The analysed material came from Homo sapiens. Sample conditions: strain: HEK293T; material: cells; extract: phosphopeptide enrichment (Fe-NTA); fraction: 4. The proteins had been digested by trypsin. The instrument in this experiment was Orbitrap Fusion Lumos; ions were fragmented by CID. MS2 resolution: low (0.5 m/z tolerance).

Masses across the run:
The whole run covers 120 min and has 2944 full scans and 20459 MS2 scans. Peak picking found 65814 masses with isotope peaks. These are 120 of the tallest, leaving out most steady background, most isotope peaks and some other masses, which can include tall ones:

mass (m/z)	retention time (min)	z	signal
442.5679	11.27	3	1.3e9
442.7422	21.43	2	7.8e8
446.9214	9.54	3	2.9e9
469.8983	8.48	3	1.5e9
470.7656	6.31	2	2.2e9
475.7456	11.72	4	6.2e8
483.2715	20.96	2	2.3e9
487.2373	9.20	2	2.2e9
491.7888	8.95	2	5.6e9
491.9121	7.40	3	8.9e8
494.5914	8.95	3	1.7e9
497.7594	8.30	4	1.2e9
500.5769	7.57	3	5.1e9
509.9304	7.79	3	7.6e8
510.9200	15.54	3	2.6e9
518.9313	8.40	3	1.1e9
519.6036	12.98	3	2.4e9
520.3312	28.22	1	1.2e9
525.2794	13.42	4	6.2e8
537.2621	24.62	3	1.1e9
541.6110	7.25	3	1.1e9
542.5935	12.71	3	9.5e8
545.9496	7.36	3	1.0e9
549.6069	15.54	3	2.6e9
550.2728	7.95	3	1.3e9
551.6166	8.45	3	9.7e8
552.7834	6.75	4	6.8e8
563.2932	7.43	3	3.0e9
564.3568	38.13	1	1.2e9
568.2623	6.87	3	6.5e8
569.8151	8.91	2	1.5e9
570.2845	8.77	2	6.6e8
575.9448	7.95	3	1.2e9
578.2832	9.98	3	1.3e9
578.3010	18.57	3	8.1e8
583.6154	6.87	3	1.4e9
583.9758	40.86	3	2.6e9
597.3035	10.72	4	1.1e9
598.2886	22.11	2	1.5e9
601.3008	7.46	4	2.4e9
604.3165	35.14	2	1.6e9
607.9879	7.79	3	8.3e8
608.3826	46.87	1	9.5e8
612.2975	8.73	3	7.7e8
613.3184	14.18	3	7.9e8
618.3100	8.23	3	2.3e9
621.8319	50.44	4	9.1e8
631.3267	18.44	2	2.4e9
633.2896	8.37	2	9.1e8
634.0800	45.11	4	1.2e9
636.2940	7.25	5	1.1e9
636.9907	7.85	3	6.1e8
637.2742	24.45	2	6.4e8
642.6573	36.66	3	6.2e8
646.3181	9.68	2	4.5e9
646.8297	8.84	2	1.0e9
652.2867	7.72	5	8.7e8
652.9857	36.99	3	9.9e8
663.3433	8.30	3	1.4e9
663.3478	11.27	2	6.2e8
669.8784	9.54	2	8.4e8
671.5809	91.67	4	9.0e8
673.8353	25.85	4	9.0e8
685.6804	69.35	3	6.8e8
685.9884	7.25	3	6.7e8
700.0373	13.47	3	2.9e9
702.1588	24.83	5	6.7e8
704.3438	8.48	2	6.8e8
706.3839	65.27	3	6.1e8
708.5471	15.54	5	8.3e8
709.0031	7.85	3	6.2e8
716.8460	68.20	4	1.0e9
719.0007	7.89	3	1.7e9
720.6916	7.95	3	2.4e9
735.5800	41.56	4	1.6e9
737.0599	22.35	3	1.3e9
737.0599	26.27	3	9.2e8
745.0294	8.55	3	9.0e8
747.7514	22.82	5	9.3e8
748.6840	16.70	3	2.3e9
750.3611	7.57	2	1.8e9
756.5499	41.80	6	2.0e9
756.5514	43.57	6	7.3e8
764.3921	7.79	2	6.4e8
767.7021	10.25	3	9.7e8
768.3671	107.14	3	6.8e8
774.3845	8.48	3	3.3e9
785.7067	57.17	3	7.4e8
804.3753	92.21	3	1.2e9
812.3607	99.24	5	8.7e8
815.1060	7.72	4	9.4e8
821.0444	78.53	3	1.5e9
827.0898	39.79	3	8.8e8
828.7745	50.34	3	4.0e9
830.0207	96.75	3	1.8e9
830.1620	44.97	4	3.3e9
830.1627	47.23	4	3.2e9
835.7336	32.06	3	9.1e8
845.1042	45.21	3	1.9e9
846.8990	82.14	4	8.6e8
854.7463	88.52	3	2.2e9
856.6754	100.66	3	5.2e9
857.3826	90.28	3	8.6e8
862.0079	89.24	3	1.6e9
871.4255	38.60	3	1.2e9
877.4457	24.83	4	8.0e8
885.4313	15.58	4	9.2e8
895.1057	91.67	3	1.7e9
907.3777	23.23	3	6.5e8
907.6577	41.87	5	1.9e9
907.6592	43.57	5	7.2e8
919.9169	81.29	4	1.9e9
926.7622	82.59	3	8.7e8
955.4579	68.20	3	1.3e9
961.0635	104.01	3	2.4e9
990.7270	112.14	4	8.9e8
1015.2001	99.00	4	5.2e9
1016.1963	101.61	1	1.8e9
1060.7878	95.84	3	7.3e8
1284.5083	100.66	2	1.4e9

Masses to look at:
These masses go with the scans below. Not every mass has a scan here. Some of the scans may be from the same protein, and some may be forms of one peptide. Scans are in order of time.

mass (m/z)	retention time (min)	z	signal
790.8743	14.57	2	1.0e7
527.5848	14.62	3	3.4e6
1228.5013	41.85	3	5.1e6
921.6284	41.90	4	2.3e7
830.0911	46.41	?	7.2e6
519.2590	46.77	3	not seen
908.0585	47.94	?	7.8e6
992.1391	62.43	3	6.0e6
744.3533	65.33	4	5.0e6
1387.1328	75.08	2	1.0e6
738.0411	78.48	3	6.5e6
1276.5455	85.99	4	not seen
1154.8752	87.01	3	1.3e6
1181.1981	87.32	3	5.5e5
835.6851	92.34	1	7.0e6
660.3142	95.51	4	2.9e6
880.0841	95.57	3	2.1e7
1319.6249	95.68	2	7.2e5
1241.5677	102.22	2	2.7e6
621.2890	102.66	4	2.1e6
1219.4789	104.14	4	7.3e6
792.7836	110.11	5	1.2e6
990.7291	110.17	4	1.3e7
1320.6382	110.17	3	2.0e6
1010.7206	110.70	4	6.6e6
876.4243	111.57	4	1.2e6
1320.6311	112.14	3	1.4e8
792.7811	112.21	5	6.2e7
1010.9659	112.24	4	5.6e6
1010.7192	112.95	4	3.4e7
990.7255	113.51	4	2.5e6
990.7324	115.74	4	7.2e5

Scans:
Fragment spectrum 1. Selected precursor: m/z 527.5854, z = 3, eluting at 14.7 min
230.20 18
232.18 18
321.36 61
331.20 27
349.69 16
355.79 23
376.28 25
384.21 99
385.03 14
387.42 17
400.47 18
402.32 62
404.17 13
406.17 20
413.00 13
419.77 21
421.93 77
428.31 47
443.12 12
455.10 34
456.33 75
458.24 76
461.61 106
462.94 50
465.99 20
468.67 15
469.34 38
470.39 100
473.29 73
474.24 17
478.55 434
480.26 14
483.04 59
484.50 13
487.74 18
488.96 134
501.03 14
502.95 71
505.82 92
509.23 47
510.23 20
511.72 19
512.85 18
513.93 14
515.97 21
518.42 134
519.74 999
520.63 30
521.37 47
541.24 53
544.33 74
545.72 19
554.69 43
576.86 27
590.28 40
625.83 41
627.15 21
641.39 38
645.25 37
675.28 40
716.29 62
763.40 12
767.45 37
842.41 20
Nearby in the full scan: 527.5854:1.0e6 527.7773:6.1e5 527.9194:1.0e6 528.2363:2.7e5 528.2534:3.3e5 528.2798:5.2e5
Call: (+229.16)-C(+57.02)APSAGS(+79.97)PAAAVGR
Estimated probability: 0.99
Protein: 7SK snRNA methylphosphate capping enzyme (MEPCE, Q7L2J0)
Peak assignments: y7²⁺ 321.36, y3 331.20, y8-H3PO4²⁺ 355.79, y4-H2O or y9-H3PO4²⁺ 384.21, y4 402.32, y10-H3PO4²⁺ 419.77, b7-H2O²⁺ 461.61, b8-H3PO4²⁺ 470.39, y5 473.29, y5+i 474.24, b9-H3PO4²⁺ 505.82, y6 544.33, b11-H3PO4²⁺ 576.86, y7 641.39, b4 645.25, b5 716.29, y9-H3PO4 767.45, b7-H3PO4 842.41

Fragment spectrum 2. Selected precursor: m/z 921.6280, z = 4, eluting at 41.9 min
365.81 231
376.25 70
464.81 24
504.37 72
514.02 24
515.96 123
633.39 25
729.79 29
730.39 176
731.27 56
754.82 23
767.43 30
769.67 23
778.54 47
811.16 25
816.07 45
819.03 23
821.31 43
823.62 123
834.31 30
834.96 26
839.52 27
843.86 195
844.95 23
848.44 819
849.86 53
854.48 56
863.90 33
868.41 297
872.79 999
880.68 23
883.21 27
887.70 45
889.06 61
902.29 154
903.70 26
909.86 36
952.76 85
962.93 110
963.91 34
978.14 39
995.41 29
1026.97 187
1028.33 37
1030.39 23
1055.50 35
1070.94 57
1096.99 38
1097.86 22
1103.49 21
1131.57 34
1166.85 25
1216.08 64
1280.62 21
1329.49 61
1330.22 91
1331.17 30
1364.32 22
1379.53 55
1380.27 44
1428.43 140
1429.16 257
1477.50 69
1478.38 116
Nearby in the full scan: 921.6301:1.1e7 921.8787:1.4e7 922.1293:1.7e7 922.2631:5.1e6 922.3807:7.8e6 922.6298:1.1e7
Call: (+229.16)-WK(+229.16)QEPS(+79.97)EDEQEQGT(+79.97)S(+79.97)AES(+79.97)EPEQK(+229.16)
Estimated probability: 0.90
Protein: Chromodomain-helicase-DNA-binding protein 2 (CHD2, O14647)
Peak assignments: y4²⁺ 365.81, y1 376.25, y6-H3PO4²⁺ 464.81, y2 504.37, b4²⁺ 515.96, y3 633.39, y4 730.39, y4+i 731.27, y11-H3PO4²⁺ 767.43, b11²⁺ 962.93, b12-H3PO4²⁺ 978.14, b12²⁺ 1026.97, b13²⁺ 1055.50, b14-H3PO4²⁺ 1096.99, b16-H3PO4²⁺ 1216.08, b17-H3PO4²⁺ 1280.62, b17²⁺ 1329.49, b18-H3PO4²⁺ 1364.32, b19-H3PO4²⁺ 1428.43

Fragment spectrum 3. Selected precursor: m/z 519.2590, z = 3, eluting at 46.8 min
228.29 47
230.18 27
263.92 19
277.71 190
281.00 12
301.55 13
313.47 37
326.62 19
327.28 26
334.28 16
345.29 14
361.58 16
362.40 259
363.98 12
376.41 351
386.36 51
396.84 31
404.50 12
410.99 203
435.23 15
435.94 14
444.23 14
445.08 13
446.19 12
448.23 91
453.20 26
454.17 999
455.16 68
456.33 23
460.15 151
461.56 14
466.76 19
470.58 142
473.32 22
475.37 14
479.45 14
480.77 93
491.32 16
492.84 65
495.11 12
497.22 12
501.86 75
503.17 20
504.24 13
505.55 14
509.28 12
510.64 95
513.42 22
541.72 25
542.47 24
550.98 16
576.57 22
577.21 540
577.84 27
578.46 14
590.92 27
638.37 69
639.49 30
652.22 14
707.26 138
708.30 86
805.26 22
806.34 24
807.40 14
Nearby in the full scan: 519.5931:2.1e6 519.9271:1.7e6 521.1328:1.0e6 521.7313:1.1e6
Call: (+229.16)-RS(+79.97)VVS(+79.97)FDK(+229.16)
Estimated probability: 0.99
Protein: Scaffold attachment factor B1 (SAFB, Q15424)
Peak assignments: b2-H3PO4²⁺ 228.29, b4-H3PO4²⁺ 327.28, y1 or b4²⁺ 376.41, b1 386.36, b5-H3PO4²⁺ 410.99, b5²⁺ 460.15, y2-H2O 473.32, b7-H3PO4²⁺ 541.72, b7²⁺ 590.92, y3 638.37, y3+i 639.49

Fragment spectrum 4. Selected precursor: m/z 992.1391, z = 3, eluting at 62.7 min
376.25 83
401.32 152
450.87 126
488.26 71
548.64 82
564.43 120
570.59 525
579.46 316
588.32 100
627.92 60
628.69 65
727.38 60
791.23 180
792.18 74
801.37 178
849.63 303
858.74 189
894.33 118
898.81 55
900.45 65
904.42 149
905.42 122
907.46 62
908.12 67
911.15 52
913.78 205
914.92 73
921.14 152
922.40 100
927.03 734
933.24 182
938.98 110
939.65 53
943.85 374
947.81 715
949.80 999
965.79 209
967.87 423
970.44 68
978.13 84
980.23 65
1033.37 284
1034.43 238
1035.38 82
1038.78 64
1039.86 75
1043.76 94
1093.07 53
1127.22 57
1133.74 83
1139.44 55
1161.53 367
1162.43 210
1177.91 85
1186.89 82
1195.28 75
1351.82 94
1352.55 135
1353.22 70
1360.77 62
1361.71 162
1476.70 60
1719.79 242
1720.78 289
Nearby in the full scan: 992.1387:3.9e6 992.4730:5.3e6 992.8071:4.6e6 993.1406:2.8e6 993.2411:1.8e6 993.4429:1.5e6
Call: (+229.16)-EESSELEQPFAQDTS(+79.97)SVGPDRK(+229.16)
Estimated probability: 0.45
Competing matches: (+229.16)-EESSELEQPFAQDTSS(+79.97)VGPDRK(+229.16) (0.40); (+229.16)-EESSELEQPFAQDT(+79.97)SSVGPDRK(+229.16) (0.15)
Protein: Scaffold attachment factor B1 (SAFB, Q15424) (or a close relative)
Peak assignments (best match): y1 376.25, y5²⁺ 401.32, y6²⁺ 450.87, b2 488.26, y9-H3PO4²⁺ 579.46, y4-NH3 727.38, b5 791.23, b5+i 792.18, y5 801.37, y13²⁺ or y14-H3PO4²⁺ 858.74, y6 900.45, b6 904.42, y14²⁺ 907.46, b14²⁺ 911.15, y15-H3PO4²⁺ 922.40, y7-NH3 970.44, b7 1033.37, b7+i 1034.43, b17-H3PO4²⁺ 1038.78, y17-H3PO4²⁺ 1043.76, b8 1161.53, b8+i 1162.43, y20-H3PO4²⁺ 1195.28, y10-H2O 1352.55, b11 1476.70, b13 1719.79, b13+i 1720.78

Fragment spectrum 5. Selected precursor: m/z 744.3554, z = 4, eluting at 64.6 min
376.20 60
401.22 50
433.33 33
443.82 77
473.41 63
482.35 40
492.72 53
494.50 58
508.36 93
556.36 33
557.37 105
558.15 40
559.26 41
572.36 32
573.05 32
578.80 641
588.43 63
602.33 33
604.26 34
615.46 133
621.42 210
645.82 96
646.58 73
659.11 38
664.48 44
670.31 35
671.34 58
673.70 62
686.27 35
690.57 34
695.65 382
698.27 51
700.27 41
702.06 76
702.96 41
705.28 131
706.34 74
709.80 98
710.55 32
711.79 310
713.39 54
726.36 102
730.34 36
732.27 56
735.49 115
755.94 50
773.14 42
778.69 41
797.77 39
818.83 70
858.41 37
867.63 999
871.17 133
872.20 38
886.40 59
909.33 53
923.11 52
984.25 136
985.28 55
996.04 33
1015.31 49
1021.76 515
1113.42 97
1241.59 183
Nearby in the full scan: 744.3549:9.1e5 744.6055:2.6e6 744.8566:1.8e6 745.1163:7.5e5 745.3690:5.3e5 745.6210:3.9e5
Call: (+229.16)-EES(+79.97)SELEQPFAQDTSSVGPDRK(+229.16)
Estimated probability: 0.55
Competing matches: (+229.16)-EESS(+79.97)ELEQPFAQDTSSVGPDRK(+229.16) (0.45)
Protein: Scaffold attachment factor B1 (SAFB, Q15424) (or a close relative)
Peak assignments (best match): y1 376.20, b7-H3PO4²⁺ 508.36, b7²⁺ or b3-H3PO4 557.37, y14³⁺ 578.80, y15-H2O³⁺ 615.46, y15³⁺ or b8²⁺ 621.42, y10²⁺ 645.82, y11²⁺ 709.80, y4-H2O 726.36, y13²⁺ 818.83, y14²⁺ 867.63, b5 871.17, b5+i 872.20, b6-H3PO4 886.40, b6 984.25, b6+i 985.28, y16²⁺ 996.04, b7-H3PO4 1015.31, b7 1113.42, b8 1241.59

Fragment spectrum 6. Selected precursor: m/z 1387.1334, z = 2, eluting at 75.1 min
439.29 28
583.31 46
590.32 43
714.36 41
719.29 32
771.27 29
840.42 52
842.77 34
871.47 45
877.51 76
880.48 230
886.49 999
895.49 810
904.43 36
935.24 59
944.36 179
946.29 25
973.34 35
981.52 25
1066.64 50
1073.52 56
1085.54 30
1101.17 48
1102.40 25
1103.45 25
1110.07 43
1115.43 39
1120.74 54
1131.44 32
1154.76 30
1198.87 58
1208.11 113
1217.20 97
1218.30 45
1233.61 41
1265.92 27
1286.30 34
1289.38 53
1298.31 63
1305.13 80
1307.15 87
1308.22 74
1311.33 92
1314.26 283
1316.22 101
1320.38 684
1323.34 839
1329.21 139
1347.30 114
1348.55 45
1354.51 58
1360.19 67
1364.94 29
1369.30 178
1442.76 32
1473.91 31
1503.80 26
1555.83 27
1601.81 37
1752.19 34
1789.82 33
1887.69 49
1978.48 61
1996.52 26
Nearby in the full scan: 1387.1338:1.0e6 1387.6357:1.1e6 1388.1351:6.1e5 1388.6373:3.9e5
Call: (+42.01)-AETLSGLGDSGAAGAAALSSAS(+79.97)SETGTRR
Estimated probability: 0.35
Competing matches: (+42.01)-AETLSGLGDSGAAGAAALSS(+79.97)ASSETGTRR (0.35); (+42.01)-AETLSGLGDSGAAGAAALSSASS(+79.97)ETGTRR (0.10); (+42.01)-AETLSGLGDSGAAGAAALS(+79.97)SASSETGTRR (0.10)
Protein: Scaffold attachment factor B1 (SAFB, Q15424)
Peak assignments (best match): b4-H2O 439.29, b6-H2O 583.31, y5 590.32, b7 714.36, y6 719.29, b8 771.27, b9 886.49, y20-H3PO4²⁺ 895.49, y20²⁺ 944.36, y9-H3PO4 946.29, y22-H3PO4²⁺ 981.52, y24-H3PO4²⁺ 1066.64, a12 1073.52, y25-H3PO4²⁺ 1110.07, y24²⁺ 1115.43, y11-H3PO4 1120.74, y10 1131.44, y27-H3PO4²⁺ 1217.20, y12-H3PO4 1233.61, b17 1442.76, y16-H3PO4 1503.80, b18 1555.83, y16 1601.81, y20-H3PO4 1789.82

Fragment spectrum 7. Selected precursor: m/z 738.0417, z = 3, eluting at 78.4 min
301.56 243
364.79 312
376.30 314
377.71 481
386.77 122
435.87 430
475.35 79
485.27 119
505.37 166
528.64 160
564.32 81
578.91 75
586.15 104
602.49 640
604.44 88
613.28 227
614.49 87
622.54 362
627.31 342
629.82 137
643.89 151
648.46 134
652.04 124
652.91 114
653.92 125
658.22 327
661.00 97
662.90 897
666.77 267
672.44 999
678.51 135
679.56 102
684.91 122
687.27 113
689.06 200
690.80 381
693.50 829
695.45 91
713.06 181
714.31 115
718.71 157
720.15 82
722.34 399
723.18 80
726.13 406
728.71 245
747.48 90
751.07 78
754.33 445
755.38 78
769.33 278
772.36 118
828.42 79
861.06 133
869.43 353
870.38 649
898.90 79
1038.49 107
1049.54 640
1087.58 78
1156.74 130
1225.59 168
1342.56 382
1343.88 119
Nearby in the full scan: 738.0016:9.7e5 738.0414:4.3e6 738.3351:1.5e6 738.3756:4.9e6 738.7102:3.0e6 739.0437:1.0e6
Call: (+229.16)-VQGLLEN(+0.98)GDSVTS(+79.97)PEK(+229.16)
Estimated probability: 0.90
Protein: Lysine-specific demethylase 5C (KDM5C, P41229)
Peak assignments: y1 376.30, y5-H3PO4²⁺ 386.77, y5²⁺ 435.87, y6²⁺ 485.27, y2 505.37, y7²⁺ 528.64, b9²⁺ 578.91, y8²⁺ 586.15, y3 602.49, b10-H2O²⁺ 613.28, b10²⁺ 622.54, b4 627.31, b11-H2O²⁺ 662.90, y10²⁺ 672.44, b12²⁺ 722.34, y4 769.33, y5-H3PO4 772.36, b6 869.43, y5 870.38, y7-H2O 1038.49, b9 1156.74, b10-H2O 1225.59, b11 1342.56

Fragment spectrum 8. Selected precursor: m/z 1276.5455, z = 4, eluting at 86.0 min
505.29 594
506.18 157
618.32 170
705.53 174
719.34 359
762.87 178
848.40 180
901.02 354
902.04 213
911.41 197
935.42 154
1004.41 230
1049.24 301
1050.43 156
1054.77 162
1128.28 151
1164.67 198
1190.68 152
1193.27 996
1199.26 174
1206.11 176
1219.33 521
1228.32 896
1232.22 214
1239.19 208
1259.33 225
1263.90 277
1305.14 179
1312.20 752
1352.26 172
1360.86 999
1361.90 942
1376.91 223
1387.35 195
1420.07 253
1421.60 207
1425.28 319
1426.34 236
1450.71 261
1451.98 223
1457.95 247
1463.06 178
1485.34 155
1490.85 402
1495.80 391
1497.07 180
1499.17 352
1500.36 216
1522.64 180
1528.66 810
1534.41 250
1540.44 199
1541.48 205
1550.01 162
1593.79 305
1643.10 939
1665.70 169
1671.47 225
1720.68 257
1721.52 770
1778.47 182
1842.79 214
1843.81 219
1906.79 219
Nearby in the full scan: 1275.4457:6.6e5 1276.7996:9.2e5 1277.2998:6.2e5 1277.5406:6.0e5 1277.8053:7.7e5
Call: (+229.16)-NVSYK(+229.16)EDDDFET(+79.97)DS(+79.97)DDLIEM(+15.99)TGEGVDEQQDNSETIEK(+229.16)
Estimated probability: 0.45
Competing matches: (+229.16)-NVSYK(+229.16)EDDDFETDS(+79.97)DDLIEM(+15.99)T(+79.97)GEGVDEQQDNSETIEK(+229.16) (0.25); (+229.16)-NVSYK(+229.16)EDDDFET(+79.97)DSDDLIEM(+15.99)T(+79.97)GEGVDEQQDNSETIEK(+229.16) (0.10); (+229.16)-NVS(+79.97)YK(+229.16)EDDDFETDS(+79.97)DDLIEM(+15.99)TGEGVDEQQDNSETIEK(+229.16) (0.05)
Protein: Chromodomain-helicase-DNA-binding protein 2 (CHD2, O14647)
Peak assignments (best match): y2 505.29, y2+i 506.18, y3 618.32, b8²⁺ 705.53, y4 719.34, b9²⁺ 762.87, y5 848.40, b11²⁺ 901.02, y6 935.42, y7 or b13²⁺ 1049.24, y18²⁺ 1128.28, y8 1164.67, b18²⁺ 1360.86, b19²⁺ 1425.28, b22-H3PO4²⁺ 1528.66, b25-H3PO4²⁺ or b10 1671.47, b25²⁺ 1720.68

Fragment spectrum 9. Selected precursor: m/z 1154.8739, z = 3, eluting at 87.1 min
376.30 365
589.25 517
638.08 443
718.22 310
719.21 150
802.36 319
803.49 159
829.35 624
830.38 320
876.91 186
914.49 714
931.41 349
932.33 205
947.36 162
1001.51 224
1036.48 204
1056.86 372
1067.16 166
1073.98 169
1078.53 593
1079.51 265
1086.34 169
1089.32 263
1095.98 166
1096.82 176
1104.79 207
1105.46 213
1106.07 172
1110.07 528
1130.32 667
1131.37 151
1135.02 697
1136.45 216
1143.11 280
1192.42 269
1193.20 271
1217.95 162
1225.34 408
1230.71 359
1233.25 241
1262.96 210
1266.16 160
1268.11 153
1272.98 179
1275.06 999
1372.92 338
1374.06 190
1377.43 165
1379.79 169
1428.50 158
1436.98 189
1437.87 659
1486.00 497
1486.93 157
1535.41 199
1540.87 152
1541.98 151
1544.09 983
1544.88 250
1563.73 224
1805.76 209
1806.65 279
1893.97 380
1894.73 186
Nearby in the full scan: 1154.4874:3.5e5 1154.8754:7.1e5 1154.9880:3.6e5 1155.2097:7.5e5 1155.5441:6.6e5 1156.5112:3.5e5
Call: (+229.16)-TEEEPVSGSSGS(+79.97)WDQSSQPVFENVNVK(+229.16) at M+1
Estimated probability: 0.20
Competing matches: (+229.16)-TEEEPVSGSSGSWDQSS(+79.97)QPVFENVNVK(+229.16) at M+1 (0.20); (+229.16)-TEEEPVSGSS(+79.97)GSWDQSSQPVFENVNVK(+229.16) at M+1 (0.15); (+229.16)-TEEEPVSGSSGSWDQS(+79.97)SQPVFENVNVK(+229.16) at M+1 (0.15)
Protein: BRCA1-A complex subunit RAP80 (UIMC1, Q96RL1), if the peptide is right
Peak assignments (best match): y1 376.30, y3 or b3 589.25, y9²⁺ 638.08, b4 718.22, b4+i 719.21, y5 802.36, y5+i 803.49, b6 914.49, y6 931.41, y6+i 932.33, b7 1001.51, y7 1078.53, y7+i 1079.51, y18-H3PO4²⁺ 1110.07, b19²⁺ 1143.11, b20²⁺ 1192.42, y20²⁺ 1230.71, b21²⁺ 1266.16, y21²⁺ or y22-H3PO4²⁺ 1275.06, y23²⁺ 1372.92, b24²⁺ or y24²⁺ 1436.98, b26²⁺ 1544.09

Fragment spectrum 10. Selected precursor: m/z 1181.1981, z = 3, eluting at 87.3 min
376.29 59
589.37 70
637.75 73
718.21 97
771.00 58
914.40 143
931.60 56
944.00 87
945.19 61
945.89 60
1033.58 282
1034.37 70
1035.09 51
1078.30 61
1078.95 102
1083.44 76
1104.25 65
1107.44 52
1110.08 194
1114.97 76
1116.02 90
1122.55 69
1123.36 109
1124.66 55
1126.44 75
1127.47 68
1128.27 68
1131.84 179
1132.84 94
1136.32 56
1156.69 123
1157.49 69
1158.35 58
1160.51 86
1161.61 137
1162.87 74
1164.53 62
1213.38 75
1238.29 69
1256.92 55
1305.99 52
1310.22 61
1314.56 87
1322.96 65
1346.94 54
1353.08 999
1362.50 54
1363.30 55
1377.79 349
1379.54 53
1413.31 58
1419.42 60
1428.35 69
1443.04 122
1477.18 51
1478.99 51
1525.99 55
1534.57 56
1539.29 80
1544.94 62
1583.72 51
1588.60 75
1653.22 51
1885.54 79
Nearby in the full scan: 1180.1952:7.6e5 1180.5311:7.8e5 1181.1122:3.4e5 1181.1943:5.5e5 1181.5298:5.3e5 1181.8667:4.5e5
Call: (+229.16)-TEEEPVSGS(+79.97)SGSWDQSS(+79.97)QPVFENVNVK(+229.16)
Estimated probability: 0.10
Competing matches: (+229.16)-TEEEPVS(+79.97)GSSGSWDQSS(+79.97)QPVFENVNVK(+229.16) (0.10); (+229.16)-TEEEPVSGS(+79.97)SGSWDQS(+79.97)SQPVFENVNVK(+229.16) (0.10); (+229.16)-TEEEPVS(+79.97)GSSGSWDQS(+79.97)SQPVFENVNVK(+229.16) (0.10)
Protein: BRCA1-A complex subunit RAP80 (UIMC1, Q96RL1), if the peptide is right
Peak assignments (best match): y1 376.29, y9²⁺ 637.75, b4 718.21, b6 914.40, y6 931.60, y18-H3PO4²⁺ 1110.08, y17²⁺ 1116.02, y8-NH3 1160.51, b21-H3PO4²⁺ 1256.92, y21²⁺ 1314.56, b26²⁺ 1583.72, b15 1885.54

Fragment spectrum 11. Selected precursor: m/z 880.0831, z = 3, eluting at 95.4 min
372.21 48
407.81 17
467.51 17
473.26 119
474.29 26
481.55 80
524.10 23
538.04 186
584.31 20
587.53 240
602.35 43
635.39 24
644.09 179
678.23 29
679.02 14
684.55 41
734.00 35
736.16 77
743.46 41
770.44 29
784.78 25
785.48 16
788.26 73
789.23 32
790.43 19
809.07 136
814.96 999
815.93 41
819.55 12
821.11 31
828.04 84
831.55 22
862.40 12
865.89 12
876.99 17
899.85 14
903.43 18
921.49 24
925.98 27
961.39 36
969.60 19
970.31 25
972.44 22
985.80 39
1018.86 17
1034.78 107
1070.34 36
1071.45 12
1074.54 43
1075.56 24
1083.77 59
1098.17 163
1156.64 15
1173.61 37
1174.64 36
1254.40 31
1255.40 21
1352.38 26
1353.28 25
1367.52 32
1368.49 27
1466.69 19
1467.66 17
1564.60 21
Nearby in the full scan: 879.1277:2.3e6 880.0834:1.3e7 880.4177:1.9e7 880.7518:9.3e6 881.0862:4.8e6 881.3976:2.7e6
Call: (+229.16)-RLEDAFIVIS(+79.97)DS(+79.97)DGEEPK(+229.16)
Estimated probability: 0.99
Protein: BRCA1-A complex subunit RAP80 (UIMC1, Q96RL1)
Peak assignments: b4²⁺ 372.21, y2 473.26, y2+i 474.29, b7²⁺ 538.04, b8²⁺ 587.53, y3 602.35, b9²⁺ 644.09, b10-H3PO4²⁺ 678.23, y10-H3PO4²⁺ 684.55, y11-H3PO4²⁺ 734.00, b11-H3PO4²⁺ 736.16, b4 743.46, y5-H2O 770.44, b11²⁺ 784.78, y5 788.26, y5+i 789.23, b13²⁺ 925.98, b6 961.39, y7-H3PO4 972.44, b16-H3PO4²⁺ 1034.78, b7 1074.54, b7+i 1075.56, b8 1173.61, y9-H3PO4 1254.40, y9-H3PO4+i 1255.40, y9 1352.38, y9+i 1353.28, y10-H3PO4 1367.52, y10-H3PO4+i 1368.49, y11-H3PO4 1466.69, y11-H3PO4+i 1467.66, y11 1564.60

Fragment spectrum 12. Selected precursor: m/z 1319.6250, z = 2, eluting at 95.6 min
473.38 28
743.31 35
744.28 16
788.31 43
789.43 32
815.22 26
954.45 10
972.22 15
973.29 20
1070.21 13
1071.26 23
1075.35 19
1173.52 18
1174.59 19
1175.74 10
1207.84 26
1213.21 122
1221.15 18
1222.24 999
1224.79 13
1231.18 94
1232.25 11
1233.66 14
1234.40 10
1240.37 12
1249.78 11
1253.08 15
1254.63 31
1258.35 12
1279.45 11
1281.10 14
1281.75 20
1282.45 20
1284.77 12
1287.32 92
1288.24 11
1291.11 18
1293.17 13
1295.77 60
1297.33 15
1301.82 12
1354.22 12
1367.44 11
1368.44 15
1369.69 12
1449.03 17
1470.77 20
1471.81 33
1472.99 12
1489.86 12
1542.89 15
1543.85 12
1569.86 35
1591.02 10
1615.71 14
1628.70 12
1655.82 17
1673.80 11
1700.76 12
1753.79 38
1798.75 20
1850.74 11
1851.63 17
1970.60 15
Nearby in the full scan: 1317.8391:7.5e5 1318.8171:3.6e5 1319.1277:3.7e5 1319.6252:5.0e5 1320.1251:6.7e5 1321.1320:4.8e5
The same neutral mass as scan 11, in a different charge state and at about the same time. Shared peaks include scan 11's b4, y2 and y5.
Call: (+229.16)-RLEDAFIVIS(+79.97)DS(+79.97)DGEEPK(+229.16)
Estimated probability: 0.90
Protein: BRCA1-A complex subunit RAP80 (UIMC1, Q96RL1)
Peak assignments: y2 473.38, b4 743.31, b4+i 744.28, y5 788.31, y9-H3PO4 1254.63, y10-H3PO4 1367.44, b11-H3PO4 1470.77

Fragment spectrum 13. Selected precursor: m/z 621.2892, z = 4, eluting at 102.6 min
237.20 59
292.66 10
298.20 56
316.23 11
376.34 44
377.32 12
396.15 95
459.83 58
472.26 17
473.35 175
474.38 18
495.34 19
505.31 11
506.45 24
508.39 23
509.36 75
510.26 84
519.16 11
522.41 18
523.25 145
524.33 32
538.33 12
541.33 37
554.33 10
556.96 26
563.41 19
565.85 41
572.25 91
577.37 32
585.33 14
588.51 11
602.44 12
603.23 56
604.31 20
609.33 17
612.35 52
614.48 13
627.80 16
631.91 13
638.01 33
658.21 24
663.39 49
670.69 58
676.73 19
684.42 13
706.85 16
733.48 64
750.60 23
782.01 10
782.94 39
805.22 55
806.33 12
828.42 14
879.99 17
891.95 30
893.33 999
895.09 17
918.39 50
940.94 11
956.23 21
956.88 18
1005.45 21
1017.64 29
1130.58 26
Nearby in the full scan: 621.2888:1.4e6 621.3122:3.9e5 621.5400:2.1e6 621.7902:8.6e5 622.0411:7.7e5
Against scan 11, this peptide measures about 156.10 Da lighter. Recurring here: scan 11's y2. Shifted by that mass, divided by the ion's charge: scan 11's b6 to 805.22 (b5 here), b7 to 918.39 (b6 here), b8 to 1017.64 (b7 here), b9²⁺ to 565.85 (b8²⁺ here).
Call: (+229.16)-LEDAFIVIS(+79.97)DS(+79.97)DGEEPK(+229.16)
Estimated probability: 0.99
Protein: BRCA1-A complex subunit RAP80 (UIMC1, Q96RL1)
Peak assignments: y1 376.34, y1+i 377.32, y2 473.35, y2+i 474.38, b8-H2O²⁺ 556.96, b8²⁺ 565.85, y10²⁺ 733.48, y11²⁺ 782.94, b5 805.22, b5+i 806.33, b14-H3PO4²⁺ 891.95, b6 918.39, b7 1017.64, b8 1130.58

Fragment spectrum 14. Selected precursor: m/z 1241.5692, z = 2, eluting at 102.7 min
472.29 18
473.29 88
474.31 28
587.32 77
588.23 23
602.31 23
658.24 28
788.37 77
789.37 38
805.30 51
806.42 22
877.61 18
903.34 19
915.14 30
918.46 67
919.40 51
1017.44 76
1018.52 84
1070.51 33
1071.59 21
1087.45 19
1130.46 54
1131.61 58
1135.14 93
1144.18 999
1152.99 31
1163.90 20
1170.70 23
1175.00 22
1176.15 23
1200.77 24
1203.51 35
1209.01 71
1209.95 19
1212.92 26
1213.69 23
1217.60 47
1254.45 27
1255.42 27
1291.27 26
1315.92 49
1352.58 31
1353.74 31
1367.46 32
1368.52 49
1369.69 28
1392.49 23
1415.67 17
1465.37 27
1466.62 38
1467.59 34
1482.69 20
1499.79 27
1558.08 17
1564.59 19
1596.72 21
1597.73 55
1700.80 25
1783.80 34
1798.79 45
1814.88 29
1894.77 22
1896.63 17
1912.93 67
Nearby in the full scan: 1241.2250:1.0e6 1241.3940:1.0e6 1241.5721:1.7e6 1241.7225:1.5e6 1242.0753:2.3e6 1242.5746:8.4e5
The same neutral mass as scan 13, in a different charge state and at about the same time. Shared peaks include scan 13's b5, b6, b7, b8 and y2.
Call: (+229.16)-LEDAFIVIS(+79.97)DS(+79.97)DGEEPK(+229.16)
Estimated probability: 0.99
Protein: BRCA1-A complex subunit RAP80 (UIMC1, Q96RL1)
Peak assignments: b2 472.29, y2 473.29, y2+i 474.31, b3 587.32, b3+i 588.23, y3 602.31, b4 658.24, y5 788.37, y5+i 789.37, b5 805.30, b5+i 806.42, y6 903.34, b6 918.46, b7 1017.44, y7 1070.51, y7+i 1071.59, y8-H3PO4 1087.45, b8 1130.46, y9-H3PO4 1254.45, y9-H3PO4+i 1255.42, y9 1352.58, y9+i 1353.74, y10-H3PO4 1367.46, y10 1465.37, y11-H3PO4 1466.62, y11-H3PO4+i 1467.59, b12-H3PO4 1596.72, y15-H3PO4 1912.93

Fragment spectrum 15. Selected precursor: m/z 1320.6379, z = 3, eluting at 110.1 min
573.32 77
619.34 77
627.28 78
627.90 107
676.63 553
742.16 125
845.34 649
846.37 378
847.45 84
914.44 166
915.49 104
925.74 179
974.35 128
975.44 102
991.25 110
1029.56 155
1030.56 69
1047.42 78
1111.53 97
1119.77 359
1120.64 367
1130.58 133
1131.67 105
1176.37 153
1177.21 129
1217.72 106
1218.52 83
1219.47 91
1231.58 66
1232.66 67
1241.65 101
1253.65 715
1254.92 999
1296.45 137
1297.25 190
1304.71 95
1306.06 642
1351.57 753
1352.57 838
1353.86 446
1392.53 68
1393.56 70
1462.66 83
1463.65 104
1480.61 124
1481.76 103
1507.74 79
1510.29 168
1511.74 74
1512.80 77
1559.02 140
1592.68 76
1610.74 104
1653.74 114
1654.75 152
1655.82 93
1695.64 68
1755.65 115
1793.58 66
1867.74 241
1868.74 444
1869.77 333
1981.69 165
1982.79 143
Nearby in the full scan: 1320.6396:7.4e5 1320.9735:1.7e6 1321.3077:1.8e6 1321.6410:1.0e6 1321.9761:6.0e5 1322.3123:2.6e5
Call: (+229.16)-ETINNLDTSSSDFTILQEIEEPS(+79.97)LEPENEK(+229.16)
Estimated probability: 0.99
Protein: Scaffold attachment factor B1 (SAFB, Q15424)
Peak assignments: b3 573.32, y3 619.34, y9-H3PO4²⁺ 627.28, y8²⁺ 627.90, y9²⁺ 676.63, y5 845.34, y5+i 846.37, b6 914.44, b6+i 915.49, y6 974.35, y6+i 975.44, b16²⁺ 991.25, b7 1029.56, b7+i 1030.56, y15²⁺ 1047.42, b18²⁺ 1119.77, b8 1130.58, b8+i 1131.67, b19²⁺ 1176.37, b9 1217.72, b20-H2O²⁺ 1231.58, y9-H3PO4 1253.65, b10 1304.71, y9 1351.57, b22²⁺ 1353.86, y10-H2O 1462.66, y10-NH3 1463.65, y10 1480.61, y10+i 1481.76, y11-H3PO4 1511.74, y11-H3PO4+i 1512.80, y11-NH3 1592.68, b13 1653.74, b15 1867.74

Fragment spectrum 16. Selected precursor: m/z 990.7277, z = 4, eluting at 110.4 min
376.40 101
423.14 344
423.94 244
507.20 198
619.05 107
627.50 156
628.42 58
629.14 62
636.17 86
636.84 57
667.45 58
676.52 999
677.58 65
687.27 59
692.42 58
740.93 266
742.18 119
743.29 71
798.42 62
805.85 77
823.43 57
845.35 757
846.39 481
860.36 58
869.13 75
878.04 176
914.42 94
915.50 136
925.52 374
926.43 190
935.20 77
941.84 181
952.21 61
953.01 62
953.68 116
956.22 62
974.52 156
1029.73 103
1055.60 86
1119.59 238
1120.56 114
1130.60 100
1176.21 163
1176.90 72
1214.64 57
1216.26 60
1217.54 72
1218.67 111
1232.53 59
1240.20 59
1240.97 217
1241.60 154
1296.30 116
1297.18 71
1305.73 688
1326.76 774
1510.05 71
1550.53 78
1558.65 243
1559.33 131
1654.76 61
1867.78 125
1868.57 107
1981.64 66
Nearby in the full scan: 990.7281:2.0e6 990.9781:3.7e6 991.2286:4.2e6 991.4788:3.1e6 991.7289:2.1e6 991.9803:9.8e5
Same neutral mass as scan 15, at another charge and at about the same time. Recurring here: scan 15's b9, b15, b18²⁺, b19²⁺, y3, y5, y6 and y9²⁺.
Call: (+229.16)-ETINNLDTSSSDFTILQEIEEPS(+79.97)LEPENEK(+229.16)
Estimated probability: 0.99
Protein: Scaffold attachment factor B1 (SAFB, Q15424)
Peak assignments: y1 376.40, y5²⁺ 423.14, y3 619.05, y9²⁺ 676.52, b4 687.27, y10²⁺ 740.93, y5 845.35, y5+i 846.39, b6 914.42, b15-H2O²⁺ 925.52, y6 974.52, b18²⁺ 1119.59, b8 1130.60, b19²⁺ 1176.21, b9 1217.54, y18-H2O²⁺ 1218.67, b20²⁺ 1240.97, b21-H2O²⁺ 1296.30, b25²⁺ 1558.65, b15 1867.78

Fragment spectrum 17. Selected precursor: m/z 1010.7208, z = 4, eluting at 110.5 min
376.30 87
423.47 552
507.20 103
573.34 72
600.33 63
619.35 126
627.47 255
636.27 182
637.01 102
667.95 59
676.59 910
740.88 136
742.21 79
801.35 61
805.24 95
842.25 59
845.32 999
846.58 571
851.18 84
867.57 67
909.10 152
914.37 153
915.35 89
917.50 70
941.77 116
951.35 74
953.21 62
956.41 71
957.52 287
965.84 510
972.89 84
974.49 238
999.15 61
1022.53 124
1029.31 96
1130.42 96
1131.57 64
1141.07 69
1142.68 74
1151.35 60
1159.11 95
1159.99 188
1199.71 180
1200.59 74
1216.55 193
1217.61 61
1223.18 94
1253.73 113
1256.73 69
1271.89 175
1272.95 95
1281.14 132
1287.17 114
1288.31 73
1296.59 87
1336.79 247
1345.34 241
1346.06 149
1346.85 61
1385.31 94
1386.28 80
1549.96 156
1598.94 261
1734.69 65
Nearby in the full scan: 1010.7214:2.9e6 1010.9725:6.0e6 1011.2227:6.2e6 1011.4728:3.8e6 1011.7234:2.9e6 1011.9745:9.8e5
Call: (+229.16)-ETINNLDTSSS(+79.97)DFTILQEIEEPS(+79.97)LEPENEK(+229.16)
Estimated probability: 0.30
Competing matches: (+229.16)-ETINNLDTSS(+79.97)SDFTILQEIEEPS(+79.97)LEPENEK(+229.16) (0.20); (+229.16)-ETINNLDTSS(+79.97)S(+79.97)DFTILQEIEEPSLEPENEK(+229.16) (0.10); (+229.16)-ETINNLDTSSSDFT(+79.97)ILQEIEEPS(+79.97)LEPENEK(+229.16) (0.05)
Protein: Scaffold attachment factor B1 (SAFB, Q15424), if the peptide is right
Peak assignments (best match): y1 376.30, y5²⁺ 423.47, b3 573.34, y3 619.35, y9-H3PO4²⁺ 627.47, y9²⁺ 676.59, y10²⁺ 740.88, b5 801.35, y11²⁺ 805.24, y5 845.32, b6 914.37, b6+i 915.35, y6-H2O 956.41, y6-NH3 957.52, b15-H2O²⁺ 965.84, y6 or b15²⁺ 974.49, b7 1029.31, b8 1130.42, b8+i 1131.57, b18²⁺ 1159.99, b19²⁺ 1216.55, y9-H3PO4 1253.73, b21-H3PO4²⁺ 1296.59, b21²⁺ 1345.34, y27²⁺ 1734.69

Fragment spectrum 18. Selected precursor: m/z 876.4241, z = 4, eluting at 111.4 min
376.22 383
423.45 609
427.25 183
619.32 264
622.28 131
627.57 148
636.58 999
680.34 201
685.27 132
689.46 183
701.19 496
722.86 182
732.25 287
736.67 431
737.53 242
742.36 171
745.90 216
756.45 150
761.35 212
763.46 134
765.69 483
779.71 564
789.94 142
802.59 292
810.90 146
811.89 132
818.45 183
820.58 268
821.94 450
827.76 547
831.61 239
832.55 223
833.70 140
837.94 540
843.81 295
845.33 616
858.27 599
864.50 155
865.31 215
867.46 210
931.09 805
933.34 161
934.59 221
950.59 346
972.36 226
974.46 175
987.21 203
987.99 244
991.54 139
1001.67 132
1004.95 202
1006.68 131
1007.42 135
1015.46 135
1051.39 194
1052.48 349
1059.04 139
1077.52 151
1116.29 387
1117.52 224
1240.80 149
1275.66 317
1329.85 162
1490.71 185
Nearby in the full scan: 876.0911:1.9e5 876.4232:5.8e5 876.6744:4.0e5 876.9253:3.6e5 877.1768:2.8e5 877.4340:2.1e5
Call: (+229.16)-NLDTSSS(+79.97)DFTILQEIEEPSLEPENEK(+229.16)
Estimated probability: 0.25
Competing matches: (+229.16)-NLDTSS(+79.97)SDFTILQEIEEPSLEPENEK(+229.16) (0.20); (+229.16)-NLDTS(+79.97)SSDFTILQEIEEPSLEPENEK(+229.16) (0.20); (+229.16)-NLDT(+79.97)SSSDFTILQEIEEPSLEPENEK(+229.16) (0.15)
Protein: Scaffold attachment factor B1 (SAFB, Q15424), if the peptide is right
Peak assignments (best match): y1 376.22, y5²⁺ 423.45, y3 619.32, y9²⁺ 636.58, b5-H2O 742.36, y11²⁺ 765.69, y12²⁺ 821.94, y5 845.33, b14²⁺ 931.09, y14²⁺ 950.59, y6 974.46, y15²⁺ 1007.42, b16²⁺ 1052.48, b18-H3PO4²⁺ or b17²⁺ 1116.29, b21²⁺ 1329.85, b11 1490.71

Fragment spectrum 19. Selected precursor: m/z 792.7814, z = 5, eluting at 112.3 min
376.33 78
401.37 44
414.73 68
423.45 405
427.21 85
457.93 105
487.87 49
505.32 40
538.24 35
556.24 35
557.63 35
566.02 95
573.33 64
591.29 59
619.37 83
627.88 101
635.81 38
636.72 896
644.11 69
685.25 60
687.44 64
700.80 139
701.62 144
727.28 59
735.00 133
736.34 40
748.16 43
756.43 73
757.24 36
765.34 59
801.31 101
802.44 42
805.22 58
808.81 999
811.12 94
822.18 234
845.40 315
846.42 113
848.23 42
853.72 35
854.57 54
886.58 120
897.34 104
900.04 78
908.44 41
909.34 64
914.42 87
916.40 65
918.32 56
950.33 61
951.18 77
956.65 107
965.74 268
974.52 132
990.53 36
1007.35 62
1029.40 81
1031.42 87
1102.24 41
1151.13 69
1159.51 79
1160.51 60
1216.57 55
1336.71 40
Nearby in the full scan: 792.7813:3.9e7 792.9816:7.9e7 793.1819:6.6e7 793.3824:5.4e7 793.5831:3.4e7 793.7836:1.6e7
Call: (+229.16)-ETINNLDTS(+79.97)SSDFTILQEIEEPSLEPENEK(+229.16)
Estimated probability: 0.35
Competing matches: (+229.16)-ETINNLDTSS(+79.97)SDFTILQEIEEPSLEPENEK(+229.16) (0.25); (+229.16)-ETINNLDT(+79.97)SSSDFTILQEIEEPSLEPENEK(+229.16) (0.15); (+229.16)-ETINNLDTSSS(+79.97)DFTILQEIEEPSLEPENEK(+229.16) (0.15)
Protein: Scaffold attachment factor B1 (SAFB, Q15424)
Peak assignments (best match): y1 376.33, y5²⁺ 423.45, b6²⁺ 457.93, y6²⁺ 487.87, y2 505.32, b8²⁺ 566.02, b3 573.33, y3 619.37, y9²⁺ 636.72, y10²⁺ 700.80, y11²⁺ 765.34, b5 801.31, b5+i 802.44, y12²⁺ 822.18, y5 845.40, y5+i 846.42, y13²⁺ or a6 886.58, b6-NH3 897.34, b6 914.42, y6 or b15²⁺ 974.52, b7 1029.40, b16²⁺ 1031.42, b18²⁺ 1159.51

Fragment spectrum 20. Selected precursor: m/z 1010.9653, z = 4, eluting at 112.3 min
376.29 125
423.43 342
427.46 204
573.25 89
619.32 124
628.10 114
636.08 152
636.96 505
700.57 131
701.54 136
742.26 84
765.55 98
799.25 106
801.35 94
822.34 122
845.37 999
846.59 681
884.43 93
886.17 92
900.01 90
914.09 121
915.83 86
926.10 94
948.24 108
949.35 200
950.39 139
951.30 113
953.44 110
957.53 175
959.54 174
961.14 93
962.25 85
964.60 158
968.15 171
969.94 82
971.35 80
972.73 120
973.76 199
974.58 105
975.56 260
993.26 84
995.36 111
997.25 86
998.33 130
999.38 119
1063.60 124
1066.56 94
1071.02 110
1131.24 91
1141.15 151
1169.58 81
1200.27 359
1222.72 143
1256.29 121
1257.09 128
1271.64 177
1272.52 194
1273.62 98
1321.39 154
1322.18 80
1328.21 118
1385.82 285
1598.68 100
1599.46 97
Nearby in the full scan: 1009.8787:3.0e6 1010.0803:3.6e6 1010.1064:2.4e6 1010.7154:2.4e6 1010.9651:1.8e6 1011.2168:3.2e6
Call: (+229.16)-ETINNLDTS(+79.97)SS(+79.97)DFTILQEIEEPSLEPENEK(+229.16) at M+1
Estimated probability: 0.15
Competing matches: (+229.16)-ETINNLDTS(+79.97)S(+79.97)SDFTILQEIEEPSLEPENEK(+229.16) at M+1 (0.10); (+229.16)-ETINNLDTSS(+79.97)S(+79.97)DFTILQEIEEPSLEPENEK(+229.16) at M+1 (0.10); (+229.16)-ETINNLDT(+79.97)SS(+79.97)SDFTILQEIEEPSLEPENEK(+229.16) at M+1 (0.10)
Protein: Scaffold attachment factor B1 (SAFB, Q15424), if the peptide is right
Peak assignments (best match): y1 376.29, y5²⁺ 423.43, b3 573.25, y3 619.32, y11²⁺ 765.55, b5 801.35, y5 845.37, y6-NH3 957.53, y16²⁺ 1063.60, b16²⁺ 1071.02, b19²⁺ 1256.29, y9 1271.64, b25²⁺ 1598.68

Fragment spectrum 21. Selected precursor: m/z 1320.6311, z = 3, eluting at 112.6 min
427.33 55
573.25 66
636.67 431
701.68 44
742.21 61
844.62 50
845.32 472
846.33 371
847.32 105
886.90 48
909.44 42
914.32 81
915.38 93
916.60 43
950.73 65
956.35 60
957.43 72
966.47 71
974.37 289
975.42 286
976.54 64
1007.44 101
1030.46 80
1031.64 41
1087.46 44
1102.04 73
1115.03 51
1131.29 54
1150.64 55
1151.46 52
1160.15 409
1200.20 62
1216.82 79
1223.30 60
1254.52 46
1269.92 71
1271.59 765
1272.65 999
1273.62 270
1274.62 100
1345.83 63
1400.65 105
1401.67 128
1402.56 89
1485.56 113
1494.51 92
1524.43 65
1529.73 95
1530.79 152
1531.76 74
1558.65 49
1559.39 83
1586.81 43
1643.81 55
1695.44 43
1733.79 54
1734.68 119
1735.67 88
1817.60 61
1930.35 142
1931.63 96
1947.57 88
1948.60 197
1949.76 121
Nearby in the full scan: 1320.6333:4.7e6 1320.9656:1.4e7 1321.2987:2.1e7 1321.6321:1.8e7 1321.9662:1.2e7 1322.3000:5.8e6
Call: (+229.16)-ETINNLDTS(+79.97)SSDFTILQEIEEPSLEPENEK(+229.16)
Estimated probability: 0.25
Competing matches: (+229.16)-ETINNLDTSS(+79.97)SDFTILQEIEEPSLEPENEK(+229.16) (0.20); (+229.16)-ETINNLDT(+79.97)SSSDFTILQEIEEPSLEPENEK(+229.16) (0.20); (+229.16)-ETINNLDTSSS(+79.97)DFTILQEIEEPSLEPENEK(+229.16) (0.15)
Protein: Scaffold attachment factor B1 (SAFB, Q15424)
Peak assignments (best match): b3 573.25, y9²⁺ 636.67, y5 845.32, b6 914.32, y6-H2O 956.35, y6-NH3 957.43, y6 or b15²⁺ 974.37, y15²⁺ 1007.44, y7 1087.46, b18-H2O²⁺ 1150.64, y9-NH3 1254.52, y9 1271.59, y10 1400.65, y11 1529.73, b13 1733.79

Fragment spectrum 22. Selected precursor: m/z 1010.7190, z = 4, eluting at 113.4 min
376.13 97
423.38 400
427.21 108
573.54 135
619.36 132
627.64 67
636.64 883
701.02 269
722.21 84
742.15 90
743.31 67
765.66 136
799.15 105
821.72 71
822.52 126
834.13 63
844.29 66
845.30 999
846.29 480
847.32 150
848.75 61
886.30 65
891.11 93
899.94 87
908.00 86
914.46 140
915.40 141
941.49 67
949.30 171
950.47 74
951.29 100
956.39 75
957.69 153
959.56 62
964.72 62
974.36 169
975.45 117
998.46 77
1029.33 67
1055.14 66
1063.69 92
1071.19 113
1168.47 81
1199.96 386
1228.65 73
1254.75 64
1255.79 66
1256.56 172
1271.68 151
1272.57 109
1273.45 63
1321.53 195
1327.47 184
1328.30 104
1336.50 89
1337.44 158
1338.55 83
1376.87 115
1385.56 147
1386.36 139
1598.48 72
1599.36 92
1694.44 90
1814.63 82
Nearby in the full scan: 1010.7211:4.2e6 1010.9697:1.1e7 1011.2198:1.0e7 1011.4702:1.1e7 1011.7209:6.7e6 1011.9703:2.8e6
Call: (+229.16)-ETINNLDTS(+79.97)SS(+79.97)DFTILQEIEEPSLEPENEK(+229.16)
Estimated probability: 0.20
Competing matches: (+229.16)-ETINNLDTS(+79.97)S(+79.97)SDFTILQEIEEPSLEPENEK(+229.16) (0.15); (+229.16)-ETINNLDTSS(+79.97)S(+79.97)DFTILQEIEEPSLEPENEK(+229.16) (0.15); (+229.16)-ETINNLDT(+79.97)S(+79.97)SSDFTILQEIEEPSLEPENEK(+229.16) (0.10)
Protein: Scaffold attachment factor B1 (SAFB, Q15424), if the peptide is right
Peak assignments (best match): y1 376.13, y5²⁺ 423.38, b3 573.54, y3 619.36, y9²⁺ 636.64, y10²⁺ 701.02, y11²⁺ 765.66, y5 845.30, y5+i 846.29, b6 914.46, y6-H2O 956.39, y6 974.36, y6+i 975.45, b7 1029.33, y16²⁺ 1063.69, b16²⁺ 1071.19, b18²⁺ 1199.96, y9-NH3 1254.75, b19²⁺ 1256.56, y9 1271.68, y9+i 1272.57, b21-H3PO4²⁺ 1336.50, b21²⁺ 1385.56, b25²⁺ 1598.48

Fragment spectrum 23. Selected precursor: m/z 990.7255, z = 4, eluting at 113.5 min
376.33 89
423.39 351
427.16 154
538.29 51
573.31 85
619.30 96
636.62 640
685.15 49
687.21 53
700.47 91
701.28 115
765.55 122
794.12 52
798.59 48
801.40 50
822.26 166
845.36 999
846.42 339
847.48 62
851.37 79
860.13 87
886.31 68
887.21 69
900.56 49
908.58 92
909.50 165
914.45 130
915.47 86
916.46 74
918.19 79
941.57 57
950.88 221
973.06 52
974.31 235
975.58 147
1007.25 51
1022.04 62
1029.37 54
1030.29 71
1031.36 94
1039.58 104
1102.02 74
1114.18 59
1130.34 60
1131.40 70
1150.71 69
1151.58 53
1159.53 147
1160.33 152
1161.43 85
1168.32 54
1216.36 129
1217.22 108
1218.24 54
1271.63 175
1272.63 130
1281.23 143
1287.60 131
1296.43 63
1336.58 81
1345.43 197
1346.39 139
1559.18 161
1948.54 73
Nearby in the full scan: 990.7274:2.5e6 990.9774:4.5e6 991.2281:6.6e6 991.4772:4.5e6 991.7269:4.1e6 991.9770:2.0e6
Call: (+229.16)-ETINNLDTSSS(+79.97)DFTILQEIEEPSLEPENEK(+229.16)
Estimated probability: 0.30
Competing matches: (+229.16)-ETINNLDTSS(+79.97)SDFTILQEIEEPSLEPENEK(+229.16) (0.30); (+229.16)-ETINNLDTS(+79.97)SSDFTILQEIEEPSLEPENEK(+229.16) (0.25); (+229.16)-ETINNLDTSSSDFT(+79.97)ILQEIEEPSLEPENEK(+229.16) (0.05)
Protein: Scaffold attachment factor B1 (SAFB, Q15424)
Peak assignments (best match): y1 376.33, y5²⁺ 423.39, b3 573.31, y3 619.30, y9²⁺ 636.62, b4 687.21, y10²⁺ 701.28, y11²⁺ 765.55, b5 801.40, y5 845.36, y5+i 846.42, b6 914.45, b6+i 915.47, y14²⁺ 950.88, b15²⁺ or y6 974.31, y15²⁺ 1007.25, b16-H2O²⁺ 1022.04, b7 1029.37, b16²⁺ 1031.36, y17²⁺ 1114.18, b18²⁺ 1159.53, b19²⁺ 1216.36, y9 1271.63, y9+i 1272.63, b10-NH3 1287.60, b21-H2O²⁺ or b21-NH3²⁺ 1336.58, b21²⁺ 1345.43

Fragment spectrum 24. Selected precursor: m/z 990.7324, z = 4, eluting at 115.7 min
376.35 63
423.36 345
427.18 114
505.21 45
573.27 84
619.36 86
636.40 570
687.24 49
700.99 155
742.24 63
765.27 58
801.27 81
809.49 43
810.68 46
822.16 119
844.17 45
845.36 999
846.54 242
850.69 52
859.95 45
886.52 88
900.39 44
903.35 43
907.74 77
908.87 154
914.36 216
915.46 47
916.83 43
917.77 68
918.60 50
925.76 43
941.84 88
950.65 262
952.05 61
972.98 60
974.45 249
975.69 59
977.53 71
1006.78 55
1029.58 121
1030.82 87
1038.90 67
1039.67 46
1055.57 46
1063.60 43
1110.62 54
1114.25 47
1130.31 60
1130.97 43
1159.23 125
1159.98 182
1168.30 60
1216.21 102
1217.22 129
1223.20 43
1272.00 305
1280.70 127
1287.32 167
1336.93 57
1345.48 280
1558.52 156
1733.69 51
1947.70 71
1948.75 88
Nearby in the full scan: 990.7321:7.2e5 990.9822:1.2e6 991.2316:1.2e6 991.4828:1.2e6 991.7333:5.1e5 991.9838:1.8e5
Call: (+229.16)-ETINNLDTSSS(+79.97)DFTILQEIEEPSLEPENEK(+229.16)
Estimated probability: 0.30
Competing matches: (+229.16)-ETINNLDTSS(+79.97)SDFTILQEIEEPSLEPENEK(+229.16) (0.30); (+229.16)-ETINNLDTS(+79.97)SSDFTILQEIEEPSLEPENEK(+229.16) (0.20)
Protein: Scaffold attachment factor B1 (SAFB, Q15424)
Peak assignments (best match): y1 376.35, y5²⁺ 423.36, y2 505.21, b3 573.27, y3 619.36, y9²⁺ 636.40, b4 687.24, y10²⁺ 700.99, y11²⁺ 765.27, b5 801.27, y12²⁺ 822.16, y5 845.36, y5+i 846.54, y13²⁺ or a6 886.52, b6 914.36, b6+i 915.46, y14²⁺ 950.65, y6 974.45, b7 1029.58, y16²⁺ 1063.60, b18-H3PO4²⁺ 1110.62, y17²⁺ 1114.25, b18²⁺ 1159.98, b19²⁺ 1216.21, b20-H2O²⁺ or y9 1272.00, b20²⁺ 1280.70, b21²⁺ 1345.48, b25²⁺ or a12 1558.52, b13 1733.69, b15 1947.70, b15+i 1948.75

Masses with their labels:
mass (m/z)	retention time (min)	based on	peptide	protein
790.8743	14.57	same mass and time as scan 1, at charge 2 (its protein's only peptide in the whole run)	(+229.16)-C(+57.02)APSAGS(+79.97)PAAAVGR	MEPCE (rests on one peptide)
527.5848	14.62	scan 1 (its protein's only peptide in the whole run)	(+229.16)-C(+57.02)APSAGS(+79.97)PAAAVGR	MEPCE (rests on one peptide)
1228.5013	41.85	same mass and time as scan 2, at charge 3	(+229.16)-WK(+229.16)QEPS(+79.97)EDEQEQGT(+79.97)S(+79.97)AES(+79.97)EPEQK(+229.16)	CHD2
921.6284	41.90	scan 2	(+229.16)-WK(+229.16)QEPS(+79.97)EDEQEQGT(+79.97)S(+79.97)AES(+79.97)EPEQK(+229.16)	CHD2
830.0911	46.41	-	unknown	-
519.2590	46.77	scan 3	(+229.16)-RS(+79.97)VVS(+79.97)FDK(+229.16)	SAFB
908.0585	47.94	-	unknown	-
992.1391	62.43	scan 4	(+229.16)-EESSELEQPFAQDTS(+79.97)SVGPDRK(+229.16) (site uncertain)	SAFB (or a close relative)
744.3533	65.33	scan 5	(+229.16)-EES(+79.97)SELEQPFAQDTSSVGPDRK(+229.16) (site uncertain)	SAFB (or a close relative)
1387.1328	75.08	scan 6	(+42.01)-AETLSGLGDSGAAGAAALSSAS(+79.97)SETGTRR (site uncertain)	SAFB
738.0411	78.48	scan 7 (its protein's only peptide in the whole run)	(+229.16)-VQGLLEN(+0.98)GDSVTS(+79.97)PEK(+229.16)	KDM5C (rests on one peptide)
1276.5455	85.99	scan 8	(+229.16)-NVSYK(+229.16)EDDDFET(+79.97)DS(+79.97)DDLIEM(+15.99)TGEGVDEQQDNSETIEK(+229.16) (site uncertain)	CHD2
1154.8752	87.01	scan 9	(+229.16)-TEEEPVSGSSGS(+79.97)WDQSSQPVFENVNVK(+229.16) at M+1 (only a guess)	UIMC1, if the peptide is right
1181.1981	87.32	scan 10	(+229.16)-TEEEPVSGS(+79.97)SGSWDQSS(+79.97)QPVFENVNVK(+229.16) (only a guess)	UIMC1, if the peptide is right
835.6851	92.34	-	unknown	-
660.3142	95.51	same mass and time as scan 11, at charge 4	(+229.16)-RLEDAFIVIS(+79.97)DS(+79.97)DGEEPK(+229.16)	UIMC1
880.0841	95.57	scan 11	(+229.16)-RLEDAFIVIS(+79.97)DS(+79.97)DGEEPK(+229.16)	UIMC1
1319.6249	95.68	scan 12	(+229.16)-RLEDAFIVIS(+79.97)DS(+79.97)DGEEPK(+229.16)	UIMC1
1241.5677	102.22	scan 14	(+229.16)-LEDAFIVIS(+79.97)DS(+79.97)DGEEPK(+229.16)	UIMC1
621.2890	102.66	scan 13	(+229.16)-LEDAFIVIS(+79.97)DS(+79.97)DGEEPK(+229.16)	UIMC1
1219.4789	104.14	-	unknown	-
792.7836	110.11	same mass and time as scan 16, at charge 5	(+229.16)-ETINNLDTSSSDFTILQEIEEPS(+79.97)LEPENEK(+229.16)	SAFB
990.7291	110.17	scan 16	(+229.16)-ETINNLDTSSSDFTILQEIEEPS(+79.97)LEPENEK(+229.16)	SAFB
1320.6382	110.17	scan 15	(+229.16)-ETINNLDTSSSDFTILQEIEEPS(+79.97)LEPENEK(+229.16)	SAFB
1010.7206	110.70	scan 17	(+229.16)-ETINNLDTSSS(+79.97)DFTILQEIEEPS(+79.97)LEPENEK(+229.16) (only a guess)	SAFB, if the peptide is right
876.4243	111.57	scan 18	(+229.16)-NLDTSSS(+79.97)DFTILQEIEEPSLEPENEK(+229.16) (only a guess)	SAFB, if the peptide is right
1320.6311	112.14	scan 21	(+229.16)-ETINNLDTS(+79.97)SSDFTILQEIEEPSLEPENEK(+229.16) (site uncertain)	SAFB
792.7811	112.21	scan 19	(+229.16)-ETINNLDTS(+79.97)SSDFTILQEIEEPSLEPENEK(+229.16) (site uncertain)	SAFB
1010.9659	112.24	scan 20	(+229.16)-ETINNLDTS(+79.97)SS(+79.97)DFTILQEIEEPSLEPENEK(+229.16) at M+1 (only a guess)	SAFB, if the peptide is right
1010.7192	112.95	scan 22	(+229.16)-ETINNLDTS(+79.97)SS(+79.97)DFTILQEIEEPSLEPENEK(+229.16) (only a guess)	SAFB, if the peptide is right
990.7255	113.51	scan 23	(+229.16)-ETINNLDTSSS(+79.97)DFTILQEIEEPSLEPENEK(+229.16) (site uncertain)	SAFB
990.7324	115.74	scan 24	(+229.16)-ETINNLDTSSS(+79.97)DFTILQEIEEPSLEPENEK(+229.16) (site uncertain)	SAFB

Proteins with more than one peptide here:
- Scans 2 and 8: 2 peptides of Chromodomain-helicase-DNA-binding protein 2 (CHD2, O14647). These scans cover residues 151-173 and 229-265 of its 1828 residues.
- Scans 3, 4, 5, 6, 15, 16, 19, 21, 23 and 24: 4 peptides of Scaffold attachment factor B1 (SAFB, Q15424). These scans cover residues 2-30, 187-216, 232-253 and 600-607 of its 915 residues. 1 of the peptides could also come from a close relative. Scans 17, 18, 20 and 22 may belong here too.
- Scans 11, 12, 13 and 14: 2 peptides of BRCA1-A complex subunit RAP80 (UIMC1, Q96RL1). These scans cover residues 35-52 of its 719 residues. Scans 9 and 10 may belong here too.